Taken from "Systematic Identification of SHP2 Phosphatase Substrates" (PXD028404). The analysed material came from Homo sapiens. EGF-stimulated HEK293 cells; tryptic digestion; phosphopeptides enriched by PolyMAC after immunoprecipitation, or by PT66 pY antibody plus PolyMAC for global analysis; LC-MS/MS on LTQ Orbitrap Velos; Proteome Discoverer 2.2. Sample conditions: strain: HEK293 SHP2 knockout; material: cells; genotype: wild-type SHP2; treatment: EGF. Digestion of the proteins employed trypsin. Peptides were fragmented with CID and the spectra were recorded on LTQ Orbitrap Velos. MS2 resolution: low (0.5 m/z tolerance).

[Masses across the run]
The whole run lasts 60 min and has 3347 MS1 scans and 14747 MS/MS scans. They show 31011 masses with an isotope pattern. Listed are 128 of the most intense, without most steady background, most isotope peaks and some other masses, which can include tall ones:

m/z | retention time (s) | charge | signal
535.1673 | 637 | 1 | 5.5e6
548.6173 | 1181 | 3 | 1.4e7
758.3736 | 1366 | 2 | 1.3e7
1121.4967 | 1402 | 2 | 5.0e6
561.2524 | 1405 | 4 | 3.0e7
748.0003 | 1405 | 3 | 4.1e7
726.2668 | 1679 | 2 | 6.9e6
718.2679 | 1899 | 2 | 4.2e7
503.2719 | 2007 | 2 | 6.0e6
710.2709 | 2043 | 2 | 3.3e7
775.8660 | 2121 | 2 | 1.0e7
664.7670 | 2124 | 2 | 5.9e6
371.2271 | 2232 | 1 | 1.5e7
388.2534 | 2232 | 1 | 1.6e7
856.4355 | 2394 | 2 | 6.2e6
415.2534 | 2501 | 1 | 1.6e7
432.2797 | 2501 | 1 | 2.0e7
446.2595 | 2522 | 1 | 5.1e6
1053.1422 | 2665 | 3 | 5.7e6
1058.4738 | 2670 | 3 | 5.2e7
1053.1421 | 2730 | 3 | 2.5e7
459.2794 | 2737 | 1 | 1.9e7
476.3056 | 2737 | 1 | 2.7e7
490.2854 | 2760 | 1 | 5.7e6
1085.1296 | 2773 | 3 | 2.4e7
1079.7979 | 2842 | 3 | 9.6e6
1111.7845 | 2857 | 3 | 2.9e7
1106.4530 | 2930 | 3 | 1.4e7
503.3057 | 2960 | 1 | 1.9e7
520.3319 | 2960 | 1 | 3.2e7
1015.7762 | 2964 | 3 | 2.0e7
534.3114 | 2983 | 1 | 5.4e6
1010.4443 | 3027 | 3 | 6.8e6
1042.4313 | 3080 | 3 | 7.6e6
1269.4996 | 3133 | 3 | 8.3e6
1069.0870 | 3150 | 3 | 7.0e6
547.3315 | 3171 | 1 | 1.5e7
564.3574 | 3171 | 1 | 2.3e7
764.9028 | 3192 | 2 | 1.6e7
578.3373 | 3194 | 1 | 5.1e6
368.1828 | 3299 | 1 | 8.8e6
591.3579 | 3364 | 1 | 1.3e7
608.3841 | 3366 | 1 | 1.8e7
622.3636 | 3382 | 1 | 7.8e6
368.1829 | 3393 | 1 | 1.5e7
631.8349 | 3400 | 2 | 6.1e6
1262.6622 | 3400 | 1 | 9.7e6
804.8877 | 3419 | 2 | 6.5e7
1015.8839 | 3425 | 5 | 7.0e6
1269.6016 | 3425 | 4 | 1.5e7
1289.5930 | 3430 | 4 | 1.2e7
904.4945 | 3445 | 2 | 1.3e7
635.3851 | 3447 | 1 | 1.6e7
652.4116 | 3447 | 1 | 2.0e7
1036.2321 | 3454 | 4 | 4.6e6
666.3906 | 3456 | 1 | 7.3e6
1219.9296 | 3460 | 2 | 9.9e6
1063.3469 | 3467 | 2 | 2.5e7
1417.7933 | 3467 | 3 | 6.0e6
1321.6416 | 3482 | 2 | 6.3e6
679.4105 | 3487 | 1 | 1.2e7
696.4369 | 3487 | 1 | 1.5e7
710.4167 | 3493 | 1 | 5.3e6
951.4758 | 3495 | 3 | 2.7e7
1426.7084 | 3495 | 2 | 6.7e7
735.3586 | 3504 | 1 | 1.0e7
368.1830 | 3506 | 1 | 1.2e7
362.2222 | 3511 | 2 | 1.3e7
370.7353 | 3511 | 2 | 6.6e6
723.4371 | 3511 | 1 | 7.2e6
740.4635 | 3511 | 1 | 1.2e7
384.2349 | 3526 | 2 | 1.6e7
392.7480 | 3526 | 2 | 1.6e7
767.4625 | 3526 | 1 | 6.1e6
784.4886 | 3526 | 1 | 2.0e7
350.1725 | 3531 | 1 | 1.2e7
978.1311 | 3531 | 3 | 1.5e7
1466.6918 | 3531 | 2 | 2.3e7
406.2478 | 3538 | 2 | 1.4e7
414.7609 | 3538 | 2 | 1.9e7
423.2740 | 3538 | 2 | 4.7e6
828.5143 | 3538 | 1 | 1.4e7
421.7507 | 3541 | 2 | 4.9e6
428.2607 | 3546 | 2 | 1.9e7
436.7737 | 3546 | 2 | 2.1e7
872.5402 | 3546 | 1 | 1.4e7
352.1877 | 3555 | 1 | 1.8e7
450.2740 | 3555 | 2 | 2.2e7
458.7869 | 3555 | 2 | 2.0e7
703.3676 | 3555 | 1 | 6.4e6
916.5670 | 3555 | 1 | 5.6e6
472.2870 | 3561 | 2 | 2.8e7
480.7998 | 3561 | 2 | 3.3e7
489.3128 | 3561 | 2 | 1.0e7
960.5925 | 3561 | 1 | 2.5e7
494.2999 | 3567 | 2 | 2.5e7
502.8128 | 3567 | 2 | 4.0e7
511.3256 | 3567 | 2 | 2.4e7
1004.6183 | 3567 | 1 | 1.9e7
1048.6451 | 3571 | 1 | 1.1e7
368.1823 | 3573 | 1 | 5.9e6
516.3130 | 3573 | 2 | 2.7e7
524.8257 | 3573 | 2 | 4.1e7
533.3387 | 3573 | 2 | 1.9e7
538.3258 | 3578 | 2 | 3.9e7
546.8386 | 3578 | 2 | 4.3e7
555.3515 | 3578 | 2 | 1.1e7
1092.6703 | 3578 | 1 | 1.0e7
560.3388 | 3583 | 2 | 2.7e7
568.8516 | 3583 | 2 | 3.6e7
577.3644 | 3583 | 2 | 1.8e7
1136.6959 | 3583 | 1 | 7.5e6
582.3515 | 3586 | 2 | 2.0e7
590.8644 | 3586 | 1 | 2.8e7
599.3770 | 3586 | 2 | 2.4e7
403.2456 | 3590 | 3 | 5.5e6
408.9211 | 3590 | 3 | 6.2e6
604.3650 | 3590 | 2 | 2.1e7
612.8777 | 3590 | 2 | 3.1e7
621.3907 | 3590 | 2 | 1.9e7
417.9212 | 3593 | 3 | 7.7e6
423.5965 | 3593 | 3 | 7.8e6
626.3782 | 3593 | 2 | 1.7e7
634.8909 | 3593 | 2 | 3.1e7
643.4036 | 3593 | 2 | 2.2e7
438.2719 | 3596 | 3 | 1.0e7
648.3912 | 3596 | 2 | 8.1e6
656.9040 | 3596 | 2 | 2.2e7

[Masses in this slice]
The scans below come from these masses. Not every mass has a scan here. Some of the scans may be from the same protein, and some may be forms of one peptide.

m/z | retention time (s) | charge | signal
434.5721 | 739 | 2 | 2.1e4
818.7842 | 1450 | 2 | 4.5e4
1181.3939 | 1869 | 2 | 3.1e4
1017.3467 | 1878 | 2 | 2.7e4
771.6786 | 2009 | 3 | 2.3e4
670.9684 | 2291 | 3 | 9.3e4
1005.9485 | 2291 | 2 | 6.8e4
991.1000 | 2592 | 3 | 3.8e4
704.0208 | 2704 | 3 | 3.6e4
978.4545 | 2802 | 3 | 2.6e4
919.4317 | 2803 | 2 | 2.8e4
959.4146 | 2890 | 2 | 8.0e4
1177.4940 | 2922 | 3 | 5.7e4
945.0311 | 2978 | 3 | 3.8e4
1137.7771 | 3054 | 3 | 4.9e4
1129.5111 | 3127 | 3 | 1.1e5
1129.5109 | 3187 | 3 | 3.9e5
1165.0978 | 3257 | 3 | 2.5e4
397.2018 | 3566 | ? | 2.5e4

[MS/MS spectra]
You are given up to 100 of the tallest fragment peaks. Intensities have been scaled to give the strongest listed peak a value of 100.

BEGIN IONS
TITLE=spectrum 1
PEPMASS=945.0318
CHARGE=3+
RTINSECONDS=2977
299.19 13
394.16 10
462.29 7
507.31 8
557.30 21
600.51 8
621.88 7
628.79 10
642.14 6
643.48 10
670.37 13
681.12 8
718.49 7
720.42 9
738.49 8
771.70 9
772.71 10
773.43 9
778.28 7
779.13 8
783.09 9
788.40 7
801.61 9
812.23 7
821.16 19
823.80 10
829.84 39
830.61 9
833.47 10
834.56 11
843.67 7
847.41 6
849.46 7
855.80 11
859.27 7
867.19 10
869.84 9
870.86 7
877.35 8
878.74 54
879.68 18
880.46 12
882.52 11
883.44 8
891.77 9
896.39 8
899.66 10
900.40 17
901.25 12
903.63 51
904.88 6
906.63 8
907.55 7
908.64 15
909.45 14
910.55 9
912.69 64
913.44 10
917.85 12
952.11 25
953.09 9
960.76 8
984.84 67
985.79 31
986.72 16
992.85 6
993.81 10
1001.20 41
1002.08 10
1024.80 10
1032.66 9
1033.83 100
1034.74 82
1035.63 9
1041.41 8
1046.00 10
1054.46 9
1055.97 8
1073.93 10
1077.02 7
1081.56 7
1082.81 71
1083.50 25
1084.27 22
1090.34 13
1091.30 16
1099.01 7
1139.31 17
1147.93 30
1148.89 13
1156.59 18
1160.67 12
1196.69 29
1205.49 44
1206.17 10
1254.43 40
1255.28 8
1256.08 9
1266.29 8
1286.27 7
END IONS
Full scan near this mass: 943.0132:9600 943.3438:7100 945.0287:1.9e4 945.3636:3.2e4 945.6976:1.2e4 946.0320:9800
Fragment matches:
y7	801.61
y10	1160.67
y14²⁺	869.84
y16²⁺	1001.20
y17²⁺	1082.81
y18²⁺	1139.31
y19²⁺	1196.69
y20²⁺	1254.43
b5	670.37
b6	833.47
b11²⁺	772.71
y15-H3PO4²⁺	878.74
y16-H3PO4²⁺	952.11
b12-H3PO4²⁺	788.40
b16-H3PO4²⁺	1046.00
b17-H3PO4²⁺	1081.56
a2	299.19
b4 or y5-NH3	557.30
parent-H3PO4³⁺	912.69
Proposed peptide: YYDDIYFDS[+79.9663]DS[+79.9663]EDEDRAVQVTK
Confidence: 0.85
Protein: E2F-associated phosphoprotein (EAPP, Q56P03)

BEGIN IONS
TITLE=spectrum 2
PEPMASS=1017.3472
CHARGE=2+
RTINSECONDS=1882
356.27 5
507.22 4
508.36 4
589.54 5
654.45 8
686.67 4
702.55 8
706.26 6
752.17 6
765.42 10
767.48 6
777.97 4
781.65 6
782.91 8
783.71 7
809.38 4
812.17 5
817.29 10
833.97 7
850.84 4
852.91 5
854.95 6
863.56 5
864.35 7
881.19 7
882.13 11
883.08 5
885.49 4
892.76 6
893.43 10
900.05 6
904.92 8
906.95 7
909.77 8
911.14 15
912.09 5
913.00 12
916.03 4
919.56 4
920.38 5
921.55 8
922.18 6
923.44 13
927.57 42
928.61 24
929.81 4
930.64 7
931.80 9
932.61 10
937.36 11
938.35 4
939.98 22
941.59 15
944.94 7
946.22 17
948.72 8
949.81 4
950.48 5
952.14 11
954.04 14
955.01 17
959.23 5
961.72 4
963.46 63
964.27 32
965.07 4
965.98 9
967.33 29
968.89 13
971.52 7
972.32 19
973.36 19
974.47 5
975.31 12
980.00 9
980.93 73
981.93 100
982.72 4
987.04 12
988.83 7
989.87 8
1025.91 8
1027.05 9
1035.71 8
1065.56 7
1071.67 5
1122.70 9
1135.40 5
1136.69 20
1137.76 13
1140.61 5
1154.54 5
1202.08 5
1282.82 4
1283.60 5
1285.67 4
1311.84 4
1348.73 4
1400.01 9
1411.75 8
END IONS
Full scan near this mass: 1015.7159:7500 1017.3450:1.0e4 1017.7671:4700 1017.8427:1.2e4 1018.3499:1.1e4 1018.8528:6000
Fragment matches:
y11	1411.75
b6	752.17
b7	881.19
y8-H3PO4	927.57
y9-H2O	1135.40
y15-H3PO4²⁺	913.00
y8-H3PO4 iso1	928.61
Proposed peptide: [-17.0265]-QNS[+79.9663]DDEEQPQLS[+79.9663]DEEK
Confidence: 0.99
Protein: RNA polymerase-associated protein LEO1 (LEO1, Q8WVC0)

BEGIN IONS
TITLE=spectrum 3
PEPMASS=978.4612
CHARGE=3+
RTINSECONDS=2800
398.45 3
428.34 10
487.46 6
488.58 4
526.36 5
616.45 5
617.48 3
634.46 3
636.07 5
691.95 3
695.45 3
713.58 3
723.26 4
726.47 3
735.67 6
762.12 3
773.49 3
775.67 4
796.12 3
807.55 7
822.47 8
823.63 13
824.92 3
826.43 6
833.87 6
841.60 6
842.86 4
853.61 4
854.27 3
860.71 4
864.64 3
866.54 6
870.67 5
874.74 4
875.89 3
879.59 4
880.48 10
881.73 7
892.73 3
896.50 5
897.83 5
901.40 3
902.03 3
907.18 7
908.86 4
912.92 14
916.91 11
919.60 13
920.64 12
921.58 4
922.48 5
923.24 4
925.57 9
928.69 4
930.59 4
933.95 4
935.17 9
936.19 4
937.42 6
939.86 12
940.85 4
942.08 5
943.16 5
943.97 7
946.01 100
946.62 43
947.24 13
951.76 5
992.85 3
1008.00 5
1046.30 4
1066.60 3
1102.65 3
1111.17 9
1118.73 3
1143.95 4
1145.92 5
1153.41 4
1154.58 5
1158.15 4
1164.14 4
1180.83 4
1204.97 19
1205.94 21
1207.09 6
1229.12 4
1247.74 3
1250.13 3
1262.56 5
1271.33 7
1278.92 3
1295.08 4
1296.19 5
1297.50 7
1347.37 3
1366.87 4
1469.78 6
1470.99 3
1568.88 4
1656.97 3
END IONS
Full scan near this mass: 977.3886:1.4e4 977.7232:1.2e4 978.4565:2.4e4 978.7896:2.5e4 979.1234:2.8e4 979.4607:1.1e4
Fragment matches:
y4	487.46
y5	616.45
y8	919.60
y9	1066.60
y13	1469.78
y13²⁺	735.67
y23²⁺	1204.97
b4	526.36
b7	807.55
b4-H3PO4	428.34
b10-H3PO4	992.85
b14-H3PO4	1366.87
b18-H2O²⁺	925.57
b21-H3PO4²⁺	1046.30
parent-H3PO4³⁺	946.01
Proposed peptide: RS[+79.9663]SDPALIGLSTSVSDSNFSSEEPSRK
Confidence: 0.60
Close rivals: RSS[+79.9663]DPALIGLSTSVSDSNFSSEEPSRK [0.40]
Too few site-determining ions to place the modification firmly.
Protein: Partitioning defective 3 homolog (PARD3, Q8TEW0)

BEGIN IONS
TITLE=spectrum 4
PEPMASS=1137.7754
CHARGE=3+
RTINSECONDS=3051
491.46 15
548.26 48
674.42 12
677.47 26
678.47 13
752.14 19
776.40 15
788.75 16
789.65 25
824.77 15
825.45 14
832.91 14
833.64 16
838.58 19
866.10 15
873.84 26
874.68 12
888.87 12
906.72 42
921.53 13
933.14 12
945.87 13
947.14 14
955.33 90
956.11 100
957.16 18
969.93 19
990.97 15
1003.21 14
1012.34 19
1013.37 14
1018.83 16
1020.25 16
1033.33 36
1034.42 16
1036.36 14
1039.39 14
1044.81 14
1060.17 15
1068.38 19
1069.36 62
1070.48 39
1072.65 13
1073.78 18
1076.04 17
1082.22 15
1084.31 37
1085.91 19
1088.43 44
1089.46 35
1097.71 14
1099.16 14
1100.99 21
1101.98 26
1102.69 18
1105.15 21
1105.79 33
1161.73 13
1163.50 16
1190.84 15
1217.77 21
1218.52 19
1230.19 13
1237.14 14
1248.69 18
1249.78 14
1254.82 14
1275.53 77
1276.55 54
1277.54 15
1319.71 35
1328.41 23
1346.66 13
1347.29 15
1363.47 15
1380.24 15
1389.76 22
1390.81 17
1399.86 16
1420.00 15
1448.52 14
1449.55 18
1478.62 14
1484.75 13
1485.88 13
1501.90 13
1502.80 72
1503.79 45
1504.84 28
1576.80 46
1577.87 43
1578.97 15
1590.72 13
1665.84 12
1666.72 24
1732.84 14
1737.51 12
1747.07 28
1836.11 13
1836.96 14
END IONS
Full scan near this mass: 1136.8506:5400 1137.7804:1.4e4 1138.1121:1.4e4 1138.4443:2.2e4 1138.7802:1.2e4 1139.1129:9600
Fragment matches:
y4	491.46
y5	548.26
y6	677.47
y8	921.53
y9	1088.43
y11	1346.66
y13	1576.80
y14²⁺	838.58
y15²⁺	873.84
y16²⁺	955.33
y17²⁺	1012.34
y18²⁺	1069.36
y24²⁺	1448.52
b10	1275.53
b11	1389.76
b12	1502.80
b13	1665.84
y11-H3PO4	1248.69
y13-H3PO4	1478.62
y16-H3PO4²⁺	906.72
y18-H3PO4²⁺	1020.25
b12-H2O	1484.75
b8 or b17²⁺	1033.33
y21²⁺ or b21-H3PO4²⁺	1254.82
y6 iso1	678.47
y9 iso1	1089.46
y11-H3PO4 iso1	1249.78
b10 iso1	1276.55
b11 iso1	1390.81
b12 iso1	1503.79
y13 iso1	1577.87
Proposed peptide: EEEEEEEEEINIYAVTEEES[+79.9663]DEEGSQEK
Confidence: 0.98
Protein: Pre-mRNA-splicing factor ISY1 homolog (ISY1, Q9ULR0)

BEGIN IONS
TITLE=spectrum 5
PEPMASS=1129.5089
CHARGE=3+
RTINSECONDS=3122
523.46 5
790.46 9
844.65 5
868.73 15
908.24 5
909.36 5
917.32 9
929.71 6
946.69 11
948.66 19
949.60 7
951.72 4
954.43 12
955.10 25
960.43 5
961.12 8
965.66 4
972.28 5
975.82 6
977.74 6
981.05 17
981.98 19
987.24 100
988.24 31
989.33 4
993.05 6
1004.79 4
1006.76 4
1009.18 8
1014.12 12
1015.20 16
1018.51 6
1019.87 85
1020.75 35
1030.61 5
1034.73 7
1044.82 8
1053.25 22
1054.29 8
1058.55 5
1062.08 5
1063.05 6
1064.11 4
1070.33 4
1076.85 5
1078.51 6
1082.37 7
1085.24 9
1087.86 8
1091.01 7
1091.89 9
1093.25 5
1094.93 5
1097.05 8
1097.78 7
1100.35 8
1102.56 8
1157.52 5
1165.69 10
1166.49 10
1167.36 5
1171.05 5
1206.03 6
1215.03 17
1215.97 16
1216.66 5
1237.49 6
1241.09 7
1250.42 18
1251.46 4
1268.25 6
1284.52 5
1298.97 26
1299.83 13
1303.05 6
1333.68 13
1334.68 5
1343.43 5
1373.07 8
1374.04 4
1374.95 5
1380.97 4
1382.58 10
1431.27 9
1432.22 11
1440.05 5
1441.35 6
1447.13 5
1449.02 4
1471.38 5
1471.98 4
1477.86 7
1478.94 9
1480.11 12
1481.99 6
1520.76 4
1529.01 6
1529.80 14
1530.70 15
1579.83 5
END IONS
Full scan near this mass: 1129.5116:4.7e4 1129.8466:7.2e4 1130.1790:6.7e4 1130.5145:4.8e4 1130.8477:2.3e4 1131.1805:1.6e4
Fragment matches:
y21²⁺	1215.03
y22²⁺	1250.42
y23²⁺	1298.97
y26²⁺	1480.11
y26³⁺	987.24
y27³⁺	1019.87
y24-H2O²⁺	1373.07
y26-H3PO4²⁺	1431.27
b8-H3PO4	790.46
b17-H2O²⁺	946.69
b18-H3PO4²⁺ or y25³⁺	955.10
b11-H2O or y20²⁺	1166.49
b13 or y24²⁺	1382.58
parent-H3PO4³⁺	1097.05
Proposed peptide: TQTPPVS[+79.9663]PAPQPTEERLPSS[+79.9663]PVYEDAASFK
Confidence: 0.30
Close rivals: TQTPPVS[+79.9663]PAPQPTEERLPSSPVY[+79.9663]EDAASFK [0.20]; TQTPPVS[+79.9663]PAPQPTEERLPSSPVYEDAAS[+79.9663]FK [0.10]; TQT[+79.9663]PPVSPAPQPTEERLPSS[+79.9663]PVYEDAASFK [0.05]
Too few site-determining ions to place the modification firmly.
Protein: Src substrate cortactin (CTTN, Q14247), if the peptide is right

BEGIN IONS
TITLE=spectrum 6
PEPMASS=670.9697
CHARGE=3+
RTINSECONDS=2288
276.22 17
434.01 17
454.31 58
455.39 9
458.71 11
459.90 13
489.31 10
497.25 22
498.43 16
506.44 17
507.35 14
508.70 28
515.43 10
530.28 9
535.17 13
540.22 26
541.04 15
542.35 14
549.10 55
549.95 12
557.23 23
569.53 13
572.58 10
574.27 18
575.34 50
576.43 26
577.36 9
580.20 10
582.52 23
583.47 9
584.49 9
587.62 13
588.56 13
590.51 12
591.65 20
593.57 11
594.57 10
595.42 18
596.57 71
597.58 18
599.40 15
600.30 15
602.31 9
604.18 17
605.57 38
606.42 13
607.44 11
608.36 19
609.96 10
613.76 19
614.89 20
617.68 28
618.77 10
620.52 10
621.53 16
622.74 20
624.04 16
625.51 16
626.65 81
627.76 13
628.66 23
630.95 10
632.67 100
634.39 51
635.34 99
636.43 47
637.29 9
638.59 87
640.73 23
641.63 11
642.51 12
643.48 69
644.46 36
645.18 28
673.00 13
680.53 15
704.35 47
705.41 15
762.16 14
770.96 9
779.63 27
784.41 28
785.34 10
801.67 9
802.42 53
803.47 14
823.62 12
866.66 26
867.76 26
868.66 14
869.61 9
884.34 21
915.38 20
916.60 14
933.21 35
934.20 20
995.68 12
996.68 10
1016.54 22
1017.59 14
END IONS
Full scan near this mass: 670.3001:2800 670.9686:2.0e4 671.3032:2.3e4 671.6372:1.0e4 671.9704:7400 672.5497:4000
Fragment matches:
y2	276.22
y4	506.44
y6	802.42
y7	915.38
y8	1016.54
y13²⁺	779.63
b4	454.31
b6	680.53
b8	866.66
b8²⁺	434.01
b9	995.68
b10²⁺	549.10
b11²⁺	605.57
b16²⁺	933.21
y5-H3PO4	575.34
b11-H2O²⁺	596.57
b14-H3PO4²⁺	762.16
y6-H3PO4 or b13-H3PO4²⁺	704.35
parent-H3PO4³⁺	638.59
b4 iso1	455.39
y6 iso1	803.47
y8 iso1	1017.59
Proposed peptide: ARLLPEGEETLES[+79.9663]DDEK
Confidence: 0.99
Protein: UPF0690 protein C1orf52 (C1orf52, Q8N6N3)

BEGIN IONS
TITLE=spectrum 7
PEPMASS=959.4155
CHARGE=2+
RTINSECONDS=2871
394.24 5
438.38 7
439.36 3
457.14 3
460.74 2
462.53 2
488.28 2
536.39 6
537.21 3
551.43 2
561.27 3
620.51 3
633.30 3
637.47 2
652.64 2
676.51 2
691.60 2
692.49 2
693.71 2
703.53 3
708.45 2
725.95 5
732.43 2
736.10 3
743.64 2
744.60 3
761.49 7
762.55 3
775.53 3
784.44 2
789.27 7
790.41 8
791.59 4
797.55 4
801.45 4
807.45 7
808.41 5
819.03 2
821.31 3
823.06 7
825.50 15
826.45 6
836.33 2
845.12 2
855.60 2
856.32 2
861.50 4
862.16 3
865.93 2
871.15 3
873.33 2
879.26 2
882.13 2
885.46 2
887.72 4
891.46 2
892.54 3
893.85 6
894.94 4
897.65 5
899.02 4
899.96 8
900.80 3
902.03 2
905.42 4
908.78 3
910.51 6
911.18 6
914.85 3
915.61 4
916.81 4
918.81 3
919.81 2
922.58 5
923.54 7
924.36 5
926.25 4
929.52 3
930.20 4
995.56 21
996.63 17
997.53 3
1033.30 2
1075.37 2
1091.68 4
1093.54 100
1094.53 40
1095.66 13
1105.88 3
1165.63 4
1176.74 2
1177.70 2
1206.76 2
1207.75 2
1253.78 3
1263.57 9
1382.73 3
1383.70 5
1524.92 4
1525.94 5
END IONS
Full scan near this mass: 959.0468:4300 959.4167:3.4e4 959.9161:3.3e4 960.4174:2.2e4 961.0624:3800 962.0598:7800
Fragment matches:
y4	536.39
y6	732.43
y9	1093.54
y11	1263.57
b3	394.24
b8	825.50
b9	922.58
b13	1382.73
y4-H3PO4	438.38
y7-H3PO4	801.45
y9-H3PO4	995.56
y11-H3PO4	1165.63
y15-H3PO4	1525.94
b6-H2O	637.47
b8-H2O	807.45
a8	797.55
b8 iso1	826.45
y9 iso1	1094.53
Proposed peptide: M[+15.9949]FVSSSGLPPS[+79.9663]PVPS[+79.9663]PR
Confidence: 0.99
Protein: PABIR family member 2 (PABIR2, Q7Z309)

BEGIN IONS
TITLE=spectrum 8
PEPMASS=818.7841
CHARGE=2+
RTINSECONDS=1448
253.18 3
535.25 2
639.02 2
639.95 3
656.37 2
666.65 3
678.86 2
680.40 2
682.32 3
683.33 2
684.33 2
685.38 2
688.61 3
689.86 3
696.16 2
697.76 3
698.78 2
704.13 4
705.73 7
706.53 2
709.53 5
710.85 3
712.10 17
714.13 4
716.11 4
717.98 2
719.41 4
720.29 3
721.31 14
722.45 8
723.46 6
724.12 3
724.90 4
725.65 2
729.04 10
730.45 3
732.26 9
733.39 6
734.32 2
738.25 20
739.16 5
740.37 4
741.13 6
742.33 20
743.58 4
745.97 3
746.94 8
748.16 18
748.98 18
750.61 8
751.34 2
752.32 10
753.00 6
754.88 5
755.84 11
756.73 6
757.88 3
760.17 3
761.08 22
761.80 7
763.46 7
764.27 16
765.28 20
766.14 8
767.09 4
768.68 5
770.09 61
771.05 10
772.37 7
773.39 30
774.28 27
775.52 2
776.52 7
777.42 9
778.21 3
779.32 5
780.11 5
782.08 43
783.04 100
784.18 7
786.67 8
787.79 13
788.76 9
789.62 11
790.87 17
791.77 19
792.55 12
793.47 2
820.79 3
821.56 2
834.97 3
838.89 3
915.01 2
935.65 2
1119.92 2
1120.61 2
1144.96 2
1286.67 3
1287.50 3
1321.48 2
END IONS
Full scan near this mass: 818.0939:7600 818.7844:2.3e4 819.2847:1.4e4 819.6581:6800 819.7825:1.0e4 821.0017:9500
Fragment matches:
b2	253.18
b4	535.25
y12-H2O²⁺	752.32
b11-H3PO4	1321.48
parent-H3PO4²⁺	770.09
Proposed peptide: DHS[+79.9663]DS[+79.9663]DDQM[+15.9949]LVAK
Confidence: 0.90
Protein: G patch domain-containing protein 2 (GPATCH2, Q9NW75)

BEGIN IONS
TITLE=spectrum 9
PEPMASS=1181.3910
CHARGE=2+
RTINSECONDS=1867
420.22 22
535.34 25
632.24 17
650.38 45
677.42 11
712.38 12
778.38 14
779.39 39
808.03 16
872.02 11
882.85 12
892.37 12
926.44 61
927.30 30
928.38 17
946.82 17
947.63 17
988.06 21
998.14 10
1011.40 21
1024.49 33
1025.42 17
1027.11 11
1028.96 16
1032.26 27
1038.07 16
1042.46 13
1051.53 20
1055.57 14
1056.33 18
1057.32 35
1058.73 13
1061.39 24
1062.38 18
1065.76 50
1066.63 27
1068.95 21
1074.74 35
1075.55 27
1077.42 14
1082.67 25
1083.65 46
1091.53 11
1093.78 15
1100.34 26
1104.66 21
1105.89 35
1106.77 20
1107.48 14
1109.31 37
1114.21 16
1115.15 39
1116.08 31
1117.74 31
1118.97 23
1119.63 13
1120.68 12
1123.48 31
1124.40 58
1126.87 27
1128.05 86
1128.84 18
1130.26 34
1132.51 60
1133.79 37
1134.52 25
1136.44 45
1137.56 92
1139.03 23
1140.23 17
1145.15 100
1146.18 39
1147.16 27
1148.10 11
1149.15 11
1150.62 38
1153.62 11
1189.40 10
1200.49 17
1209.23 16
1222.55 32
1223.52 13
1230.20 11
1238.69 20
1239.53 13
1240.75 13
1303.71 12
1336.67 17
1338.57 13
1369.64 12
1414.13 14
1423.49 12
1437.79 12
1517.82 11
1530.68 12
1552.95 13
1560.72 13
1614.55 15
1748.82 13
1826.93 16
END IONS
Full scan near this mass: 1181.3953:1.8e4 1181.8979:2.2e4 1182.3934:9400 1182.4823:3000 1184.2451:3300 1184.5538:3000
Fragment matches:
y4	420.22
y5	535.34
y6	650.38
y7	779.39
y8	926.44
y9	1055.57
y10	1222.55
y11	1336.67
y6-H2O	632.24
y10-H3PO4	1124.40
y11-H3PO4	1238.69
b6-H2O	712.38
b9-H3PO4	1042.46
b11-H3PO4	1338.57
b13-H3PO4 or y13-H2O	1614.55
parent-H3PO4²⁺	1132.51
y8 iso1	927.30
y10 iso1	1223.52
y11-H3PO4 iso1	1239.53
Proposed peptide: ELEENDS[+79.9663]ENS[+79.9663]EFEDDGSEK
Confidence: 0.99
Protein: 17S U2 SnRNP complex component HTATSF1 (HTATSF1, O43719)

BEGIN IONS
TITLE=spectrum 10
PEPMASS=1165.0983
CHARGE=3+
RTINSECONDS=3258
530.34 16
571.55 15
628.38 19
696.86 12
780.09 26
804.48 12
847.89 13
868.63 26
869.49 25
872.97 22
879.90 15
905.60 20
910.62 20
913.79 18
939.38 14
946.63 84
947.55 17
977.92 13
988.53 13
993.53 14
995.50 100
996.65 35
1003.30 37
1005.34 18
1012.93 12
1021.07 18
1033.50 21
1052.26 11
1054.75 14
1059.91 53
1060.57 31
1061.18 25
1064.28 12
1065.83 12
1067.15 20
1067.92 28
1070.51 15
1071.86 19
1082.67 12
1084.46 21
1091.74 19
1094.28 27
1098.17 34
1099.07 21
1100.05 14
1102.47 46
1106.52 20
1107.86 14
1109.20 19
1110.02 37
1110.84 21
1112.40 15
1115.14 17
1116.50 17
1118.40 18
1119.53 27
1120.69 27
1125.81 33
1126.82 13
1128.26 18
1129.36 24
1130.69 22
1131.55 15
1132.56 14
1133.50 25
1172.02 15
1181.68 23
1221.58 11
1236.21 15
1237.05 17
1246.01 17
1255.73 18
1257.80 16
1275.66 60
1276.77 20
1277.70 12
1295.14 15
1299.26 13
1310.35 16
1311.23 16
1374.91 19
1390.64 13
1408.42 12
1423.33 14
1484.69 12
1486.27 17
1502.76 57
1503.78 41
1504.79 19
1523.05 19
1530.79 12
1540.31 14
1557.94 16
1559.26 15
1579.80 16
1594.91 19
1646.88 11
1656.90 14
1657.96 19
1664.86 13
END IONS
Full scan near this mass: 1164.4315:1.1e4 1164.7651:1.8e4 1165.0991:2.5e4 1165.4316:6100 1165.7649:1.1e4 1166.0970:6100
Fragment matches:
y5	628.38
y15²⁺	913.79
y16²⁺	995.50
y18²⁺	1109.20
b10	1275.66
b12	1502.76
y5-H3PO4	530.34
y10-H3PO4	1119.53
y16-H3PO4²⁺	946.63
y18-H3PO4²⁺	1059.91
b12-H2O	1484.69
b10 iso1	1276.77
b12 iso1	1503.78
Proposed peptide: EEEEEEEEEINIYAVT[+79.9663]EEESDEEGS[+79.9663]QEK with an M+2 precursor
Confidence: 0.30
Close rivals: EEEEEEEEEINIYAVTEEES[+79.9663]DEEGS[+79.9663]QEK with an M+2 precursor [0.25]; EEEEEEEEEINIYAVT[+79.9663]EEES[+79.9663]DEEGSQEK with an M+2 precursor [0.10]; EEEEEEEEEIN[+0.9840]IYAVTEEES[+79.9663]DEEGS[+79.9663]QEK with an M+1 precursor [0.05]
Protein: Pre-mRNA-splicing factor ISY1 homolog (ISY1, Q9ULR0), if the peptide is right

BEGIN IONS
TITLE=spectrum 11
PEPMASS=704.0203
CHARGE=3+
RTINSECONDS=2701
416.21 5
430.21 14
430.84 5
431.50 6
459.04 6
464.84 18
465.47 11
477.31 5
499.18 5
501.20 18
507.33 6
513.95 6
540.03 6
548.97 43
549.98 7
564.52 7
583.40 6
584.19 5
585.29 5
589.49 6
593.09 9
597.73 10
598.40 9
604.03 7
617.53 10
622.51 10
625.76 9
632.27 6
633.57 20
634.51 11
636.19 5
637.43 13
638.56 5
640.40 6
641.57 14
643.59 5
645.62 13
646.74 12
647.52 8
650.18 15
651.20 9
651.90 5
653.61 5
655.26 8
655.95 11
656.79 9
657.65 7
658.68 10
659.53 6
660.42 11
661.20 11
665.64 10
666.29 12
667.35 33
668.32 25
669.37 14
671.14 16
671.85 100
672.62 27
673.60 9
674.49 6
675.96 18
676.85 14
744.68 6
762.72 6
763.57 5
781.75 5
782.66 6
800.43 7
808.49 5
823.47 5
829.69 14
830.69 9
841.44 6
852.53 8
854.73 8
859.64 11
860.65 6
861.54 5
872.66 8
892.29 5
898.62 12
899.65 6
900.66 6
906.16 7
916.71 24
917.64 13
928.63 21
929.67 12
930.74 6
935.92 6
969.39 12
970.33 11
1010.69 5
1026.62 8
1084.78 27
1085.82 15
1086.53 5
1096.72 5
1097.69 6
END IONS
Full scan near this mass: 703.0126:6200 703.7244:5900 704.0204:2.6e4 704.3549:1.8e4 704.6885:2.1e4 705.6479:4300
Fragment matches:
y5	564.52
y6	665.64
y7	762.72
y9	1026.62
y10	1097.69
y12²⁺	641.57
b5	633.57
b7	829.69
b8	916.71
b10	1084.78
b8-H2O	898.62
y11-H3PO4²⁺ or y10²⁺	548.97
y18-H3PO4²⁺ or y9-H3PO4	928.63
parent-H3PO4³⁺	671.85
b5 iso1	634.51
b7 iso1	830.69
b8 iso1	917.64
b10 iso1	1085.82
Proposed peptide: RIDFTPVSPAPS[+79.9663]PTRGFGK
Confidence: 0.95
Protein: PABIR family member 2 (PABIR2, Q7Z309)

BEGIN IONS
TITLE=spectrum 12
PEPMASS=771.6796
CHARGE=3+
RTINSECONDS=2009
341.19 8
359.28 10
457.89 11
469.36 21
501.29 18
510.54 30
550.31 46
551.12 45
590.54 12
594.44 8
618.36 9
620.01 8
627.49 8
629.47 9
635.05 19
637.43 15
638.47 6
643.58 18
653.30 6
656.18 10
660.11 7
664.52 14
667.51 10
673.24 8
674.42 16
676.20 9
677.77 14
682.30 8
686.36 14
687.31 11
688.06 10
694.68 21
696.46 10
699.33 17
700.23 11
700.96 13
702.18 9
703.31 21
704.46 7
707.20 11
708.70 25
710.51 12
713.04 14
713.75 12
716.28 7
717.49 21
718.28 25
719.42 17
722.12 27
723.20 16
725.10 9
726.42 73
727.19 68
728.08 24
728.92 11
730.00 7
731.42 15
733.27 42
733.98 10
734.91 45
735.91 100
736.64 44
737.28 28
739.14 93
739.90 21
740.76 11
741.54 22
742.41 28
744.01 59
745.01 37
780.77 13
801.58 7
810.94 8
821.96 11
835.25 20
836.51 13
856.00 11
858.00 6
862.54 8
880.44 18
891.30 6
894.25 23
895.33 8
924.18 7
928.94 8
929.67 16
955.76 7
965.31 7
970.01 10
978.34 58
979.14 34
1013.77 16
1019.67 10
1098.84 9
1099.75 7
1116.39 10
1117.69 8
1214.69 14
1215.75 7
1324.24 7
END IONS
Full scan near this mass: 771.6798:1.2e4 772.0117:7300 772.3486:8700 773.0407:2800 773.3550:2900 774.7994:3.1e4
Fragment matches:
y4	469.36
y6	637.43
y10²⁺	550.31
y14²⁺	726.42
y17²⁺	894.25
y18²⁺	929.67
y19²⁺	978.34
y20²⁺	1013.77
b4	359.28
b13	1214.69
y15-H3PO4²⁺	713.04
y16-H2O²⁺	801.58
y19-H3PO4²⁺	928.94
b4-H2O	341.19
b7-H2O	676.20
y13²⁺ or y14-H3PO4²⁺	677.77
parent-H3PO4³⁺	739.14
y6 iso1	638.47
b13 iso1	1215.75
Proposed peptide: ESAAPAS[+79.9663]PAPSPAPS[+79.9663]PTPAPPQK
Confidence: 0.80
Close rivals: ESAAPAS[+79.9663]PAPS[+79.9663]PAPSPTPAPPQK [0.10]; ESAAPAS[+79.9663]PAPSPAPSPT[+79.9663]PAPPQK [0.05]
Too few site-determining ions to place the modification firmly.
Protein: MAP7 domain-containing protein 1 (MAP7D1, Q3KQU3)

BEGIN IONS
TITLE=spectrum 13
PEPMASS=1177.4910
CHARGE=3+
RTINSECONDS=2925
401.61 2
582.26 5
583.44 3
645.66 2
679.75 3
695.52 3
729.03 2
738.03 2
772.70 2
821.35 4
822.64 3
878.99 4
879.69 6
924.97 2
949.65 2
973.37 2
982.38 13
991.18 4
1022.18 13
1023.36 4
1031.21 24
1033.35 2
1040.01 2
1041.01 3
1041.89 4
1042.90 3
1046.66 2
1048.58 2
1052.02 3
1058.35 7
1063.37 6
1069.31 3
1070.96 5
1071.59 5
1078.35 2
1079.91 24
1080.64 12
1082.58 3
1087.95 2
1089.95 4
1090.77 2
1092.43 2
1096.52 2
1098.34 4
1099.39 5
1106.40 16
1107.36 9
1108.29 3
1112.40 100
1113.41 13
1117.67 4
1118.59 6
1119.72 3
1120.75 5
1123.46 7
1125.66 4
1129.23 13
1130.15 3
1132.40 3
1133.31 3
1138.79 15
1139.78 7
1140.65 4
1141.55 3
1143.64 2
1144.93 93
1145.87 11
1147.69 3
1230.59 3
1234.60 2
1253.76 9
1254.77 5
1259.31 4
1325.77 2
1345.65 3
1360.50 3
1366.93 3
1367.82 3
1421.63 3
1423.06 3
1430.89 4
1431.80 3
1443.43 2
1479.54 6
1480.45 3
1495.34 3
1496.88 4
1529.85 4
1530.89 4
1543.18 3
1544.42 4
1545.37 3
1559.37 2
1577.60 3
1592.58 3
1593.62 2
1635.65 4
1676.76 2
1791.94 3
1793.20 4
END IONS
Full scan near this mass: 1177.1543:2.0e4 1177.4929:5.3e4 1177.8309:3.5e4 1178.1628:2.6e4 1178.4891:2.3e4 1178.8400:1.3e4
Fragment matches:
y9	1046.66
y24³⁺	1031.21
b11	1253.76
b13	1529.85
b14	1676.76
b15	1791.94
b28³⁺	1129.23
y14-H3PO4²⁺	821.35
y15-H3PO4²⁺	878.99
b18-H2O²⁺ or b18-NH3²⁺	1112.40
parent-H3PO4³⁺	1144.93
b13 iso1	1530.89
Proposed peptide: VATAPTRYYDDIYFDS[+79.9663]DS[+79.9663]EDEDRAVQ[+0.9840]VTK
Confidence: 0.75
Close rivals: VATAPTRYYDDIYFDS[+79.9663]DS[+79.9663]EDEDRAVQVTK with an M+1 precursor [0.05]
The extra dalton could be deamidation or an isotope peak.
Protein: E2F-associated phosphoprotein (EAPP, Q56P03), if the peptide is right

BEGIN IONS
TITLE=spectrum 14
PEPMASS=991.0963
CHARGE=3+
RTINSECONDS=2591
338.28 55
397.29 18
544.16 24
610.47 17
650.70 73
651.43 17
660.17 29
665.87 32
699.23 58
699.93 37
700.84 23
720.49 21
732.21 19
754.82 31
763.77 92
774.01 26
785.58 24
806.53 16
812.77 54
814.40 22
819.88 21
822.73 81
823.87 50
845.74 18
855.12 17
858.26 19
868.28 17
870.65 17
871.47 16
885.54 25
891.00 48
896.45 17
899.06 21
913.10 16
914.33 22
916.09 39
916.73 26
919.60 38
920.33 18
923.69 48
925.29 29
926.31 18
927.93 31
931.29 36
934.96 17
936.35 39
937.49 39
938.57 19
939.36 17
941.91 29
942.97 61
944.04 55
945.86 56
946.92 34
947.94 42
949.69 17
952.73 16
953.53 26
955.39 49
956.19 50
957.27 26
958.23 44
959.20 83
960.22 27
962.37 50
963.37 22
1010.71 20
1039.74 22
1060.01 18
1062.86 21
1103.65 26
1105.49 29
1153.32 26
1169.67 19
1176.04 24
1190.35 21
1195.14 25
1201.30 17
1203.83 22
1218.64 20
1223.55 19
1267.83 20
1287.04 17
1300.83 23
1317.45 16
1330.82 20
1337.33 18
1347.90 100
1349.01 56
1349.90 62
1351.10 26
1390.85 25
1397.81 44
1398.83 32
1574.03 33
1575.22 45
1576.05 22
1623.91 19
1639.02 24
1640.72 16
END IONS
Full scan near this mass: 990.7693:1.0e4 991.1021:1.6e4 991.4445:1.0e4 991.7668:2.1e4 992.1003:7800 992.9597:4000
Fragment matches:
y2	338.28
y10	1300.83
y11	1397.81
y13	1623.91
y13²⁺	812.77
y16²⁺	956.19
b6	720.49
b12	1218.64
b13	1347.90
b15	1574.03
b17²⁺	885.54
b24²⁺	1317.45
b13 iso1	1349.01
Proposed peptide: AELSYRGPVSGTEPEPVY[+79.9663]SM[+15.9949]EAADYR with an M+1 precursor
Confidence: 0.90
Protein: Src substrate cortactin (CTTN, Q14247)

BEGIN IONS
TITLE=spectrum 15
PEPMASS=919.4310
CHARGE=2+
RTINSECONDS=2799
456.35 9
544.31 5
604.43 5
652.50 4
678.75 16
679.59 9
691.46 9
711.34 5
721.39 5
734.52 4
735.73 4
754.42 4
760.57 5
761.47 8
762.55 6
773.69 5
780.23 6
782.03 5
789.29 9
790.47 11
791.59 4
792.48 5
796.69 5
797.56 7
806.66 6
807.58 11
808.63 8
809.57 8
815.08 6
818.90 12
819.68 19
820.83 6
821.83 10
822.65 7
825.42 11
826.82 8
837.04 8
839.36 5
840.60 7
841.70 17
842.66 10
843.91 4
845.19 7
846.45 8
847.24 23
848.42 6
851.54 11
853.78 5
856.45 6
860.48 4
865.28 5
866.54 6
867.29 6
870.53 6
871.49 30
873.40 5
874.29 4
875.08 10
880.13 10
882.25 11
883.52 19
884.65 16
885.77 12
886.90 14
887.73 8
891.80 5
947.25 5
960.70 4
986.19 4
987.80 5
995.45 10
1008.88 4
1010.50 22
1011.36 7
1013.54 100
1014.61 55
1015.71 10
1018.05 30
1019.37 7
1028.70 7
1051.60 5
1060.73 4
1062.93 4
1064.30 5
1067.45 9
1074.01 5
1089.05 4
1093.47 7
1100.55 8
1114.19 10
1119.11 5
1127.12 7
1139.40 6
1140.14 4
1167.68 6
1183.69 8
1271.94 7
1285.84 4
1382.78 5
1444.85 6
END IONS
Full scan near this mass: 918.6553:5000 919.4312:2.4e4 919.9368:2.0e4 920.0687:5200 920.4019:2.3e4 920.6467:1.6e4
Against scan 7, this peptide measures about 79.97 Da lighter. The peaks in common include scan 7's b8 and b13. Moved by the same mass: that scan's y4 to 456.35, y6 to 652.50, y9 to 1013.54, y11 to 1183.69.
Fragment matches:
y4	456.35
y6	652.50
y9	1013.54
y11	1183.69
y14	1444.85
b8	825.42
b13	1382.78
y7-H3PO4	721.39
y9-H2O	995.45
y10-H3PO4	1028.70
y9 iso1	1014.61
Proposed peptide: M[+15.9949]FVSSSGLPPS[+79.9663]PVPSPR
Confidence: 0.95
Protein: PABIR family member 2 (PABIR2, Q7Z309)

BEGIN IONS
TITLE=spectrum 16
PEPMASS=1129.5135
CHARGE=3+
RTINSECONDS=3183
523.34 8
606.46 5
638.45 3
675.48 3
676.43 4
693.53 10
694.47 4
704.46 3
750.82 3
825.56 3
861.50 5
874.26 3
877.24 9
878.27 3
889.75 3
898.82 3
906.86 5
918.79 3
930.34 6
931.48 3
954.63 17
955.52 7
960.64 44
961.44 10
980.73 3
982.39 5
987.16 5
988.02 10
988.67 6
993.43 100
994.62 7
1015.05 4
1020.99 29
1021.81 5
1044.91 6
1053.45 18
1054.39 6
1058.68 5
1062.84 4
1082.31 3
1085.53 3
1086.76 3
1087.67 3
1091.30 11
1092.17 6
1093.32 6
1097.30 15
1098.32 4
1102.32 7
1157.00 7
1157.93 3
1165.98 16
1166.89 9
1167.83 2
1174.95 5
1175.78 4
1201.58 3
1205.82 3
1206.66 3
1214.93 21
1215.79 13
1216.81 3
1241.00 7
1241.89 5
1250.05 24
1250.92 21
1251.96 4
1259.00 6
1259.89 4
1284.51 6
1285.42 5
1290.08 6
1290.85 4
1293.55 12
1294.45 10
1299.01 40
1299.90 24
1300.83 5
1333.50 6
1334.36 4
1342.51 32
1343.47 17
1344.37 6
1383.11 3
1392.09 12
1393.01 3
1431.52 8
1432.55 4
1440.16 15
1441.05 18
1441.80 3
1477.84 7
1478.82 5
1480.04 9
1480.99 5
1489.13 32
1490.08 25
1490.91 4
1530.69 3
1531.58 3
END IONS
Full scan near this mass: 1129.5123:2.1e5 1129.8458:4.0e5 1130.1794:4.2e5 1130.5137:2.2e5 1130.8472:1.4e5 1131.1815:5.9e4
Fragment matches:
y5	523.34
y11	1293.55
y20²⁺	1165.98
y21²⁺	1214.93
y22²⁺	1250.05
y23²⁺	1299.01
y24²⁺	1342.51
y25²⁺	1392.09
y26²⁺	1440.16
y26³⁺	960.64
y27²⁺	1489.13
b7-H3PO4	693.53
b9-H3PO4	861.50
y18²⁺ or y28³⁺	1053.45
parent-H3PO4³⁺	1097.30
b7-H3PO4 iso1	694.47
y11 iso1	1294.45
Proposed peptide: TQT[+79.9663]PPVSPAPQPTEERLPSSPVY[+79.9663]EDAASFK
Confidence: 0.40
Close rivals: T[+79.9663]QTPPVSPAPQPTEERLPSSPVY[+79.9663]EDAASFK [0.25]; TQT[+79.9663]PPVSPAPQPTEERLPSS[+79.9663]PVYEDAASFK [0.10]; T[+79.9663]QTPPVSPAPQPTEERLPSS[+79.9663]PVYEDAASFK [0.05]
Too few site-determining ions to place the modification firmly.
Protein: Src substrate cortactin (CTTN, Q14247)

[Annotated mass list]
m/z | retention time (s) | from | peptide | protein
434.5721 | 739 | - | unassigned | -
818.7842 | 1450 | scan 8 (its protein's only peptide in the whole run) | DHS[+79.9663]DS[+79.9663]DDQM[+15.9949]LVAK | GPATCH2 (rests on one peptide)
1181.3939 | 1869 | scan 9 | ELEENDS[+79.9663]ENS[+79.9663]EFEDDGSEK | HTATSF1
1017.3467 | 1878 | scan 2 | [-17.0265]-QNS[+79.9663]DDEEQPQLS[+79.9663]DEEK | LEO1
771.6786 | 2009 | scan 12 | ESAAPAS[+79.9663]PAPSPAPS[+79.9663]PTPAPPQK (site uncertain) | MAP7D1
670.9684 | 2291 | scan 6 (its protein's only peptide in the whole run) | ARLLPEGEETLES[+79.9663]DDEK | C1orf52 (rests on one peptide)
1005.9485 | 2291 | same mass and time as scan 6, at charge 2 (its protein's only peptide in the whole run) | ARLLPEGEETLES[+79.9663]DDEK | C1orf52 (rests on one peptide)
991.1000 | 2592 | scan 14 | AELSYRGPVSGTEPEPVY[+79.9663]SM[+15.9949]EAADYR with an M+1 precursor | CTTN
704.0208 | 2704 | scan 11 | RIDFTPVSPAPS[+79.9663]PTRGFGK | PABIR2
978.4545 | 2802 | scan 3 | RS[+79.9663]SDPALIGLSTSVSDSNFSSEEPSRK (site uncertain) | PARD3
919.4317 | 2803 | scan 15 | M[+15.9949]FVSSSGLPPS[+79.9663]PVPSPR | PABIR2
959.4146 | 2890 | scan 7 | M[+15.9949]FVSSSGLPPS[+79.9663]PVPS[+79.9663]PR | PABIR2
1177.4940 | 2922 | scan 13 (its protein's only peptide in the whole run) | VATAPTRYYDDIYFDS[+79.9663]DS[+79.9663]EDEDRAVQ[+0.9840]VTK (uncertain) | EAPP, if the peptide is right (rests on one peptide)
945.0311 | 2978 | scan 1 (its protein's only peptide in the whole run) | YYDDIYFDS[+79.9663]DS[+79.9663]EDEDRAVQVTK | EAPP (rests on one peptide)
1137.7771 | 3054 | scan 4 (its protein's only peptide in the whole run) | EEEEEEEEEINIYAVTEEES[+79.9663]DEEGSQEK | ISY1 (rests on one peptide)
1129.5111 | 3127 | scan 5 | TQTPPVS[+79.9663]PAPQPTEERLPSS[+79.9663]PVYEDAASFK (only a guess) | CTTN, if the peptide is right
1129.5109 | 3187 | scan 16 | TQT[+79.9663]PPVSPAPQPTEERLPSSPVY[+79.9663]EDAASFK (site uncertain) | CTTN
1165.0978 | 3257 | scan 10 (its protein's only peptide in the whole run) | EEEEEEEEEINIYAVT[+79.9663]EEESDEEGS[+79.9663]QEK with an M+2 precursor (only a guess) | ISY1, if the peptide is right (rests on one peptide)
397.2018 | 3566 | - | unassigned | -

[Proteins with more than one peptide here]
- Scans 7, 11 and 15: 2 peptides of PABIR family member 2 (PABIR2, Q7Z309). These scans cover residues 108-143 of its 247 residues.
- Scans 14 and 16: 2 peptides of Src substrate cortactin (CTTN, Q14247). These scans cover residues 399-454 of its 550 residues. Scan 5 may belong here too.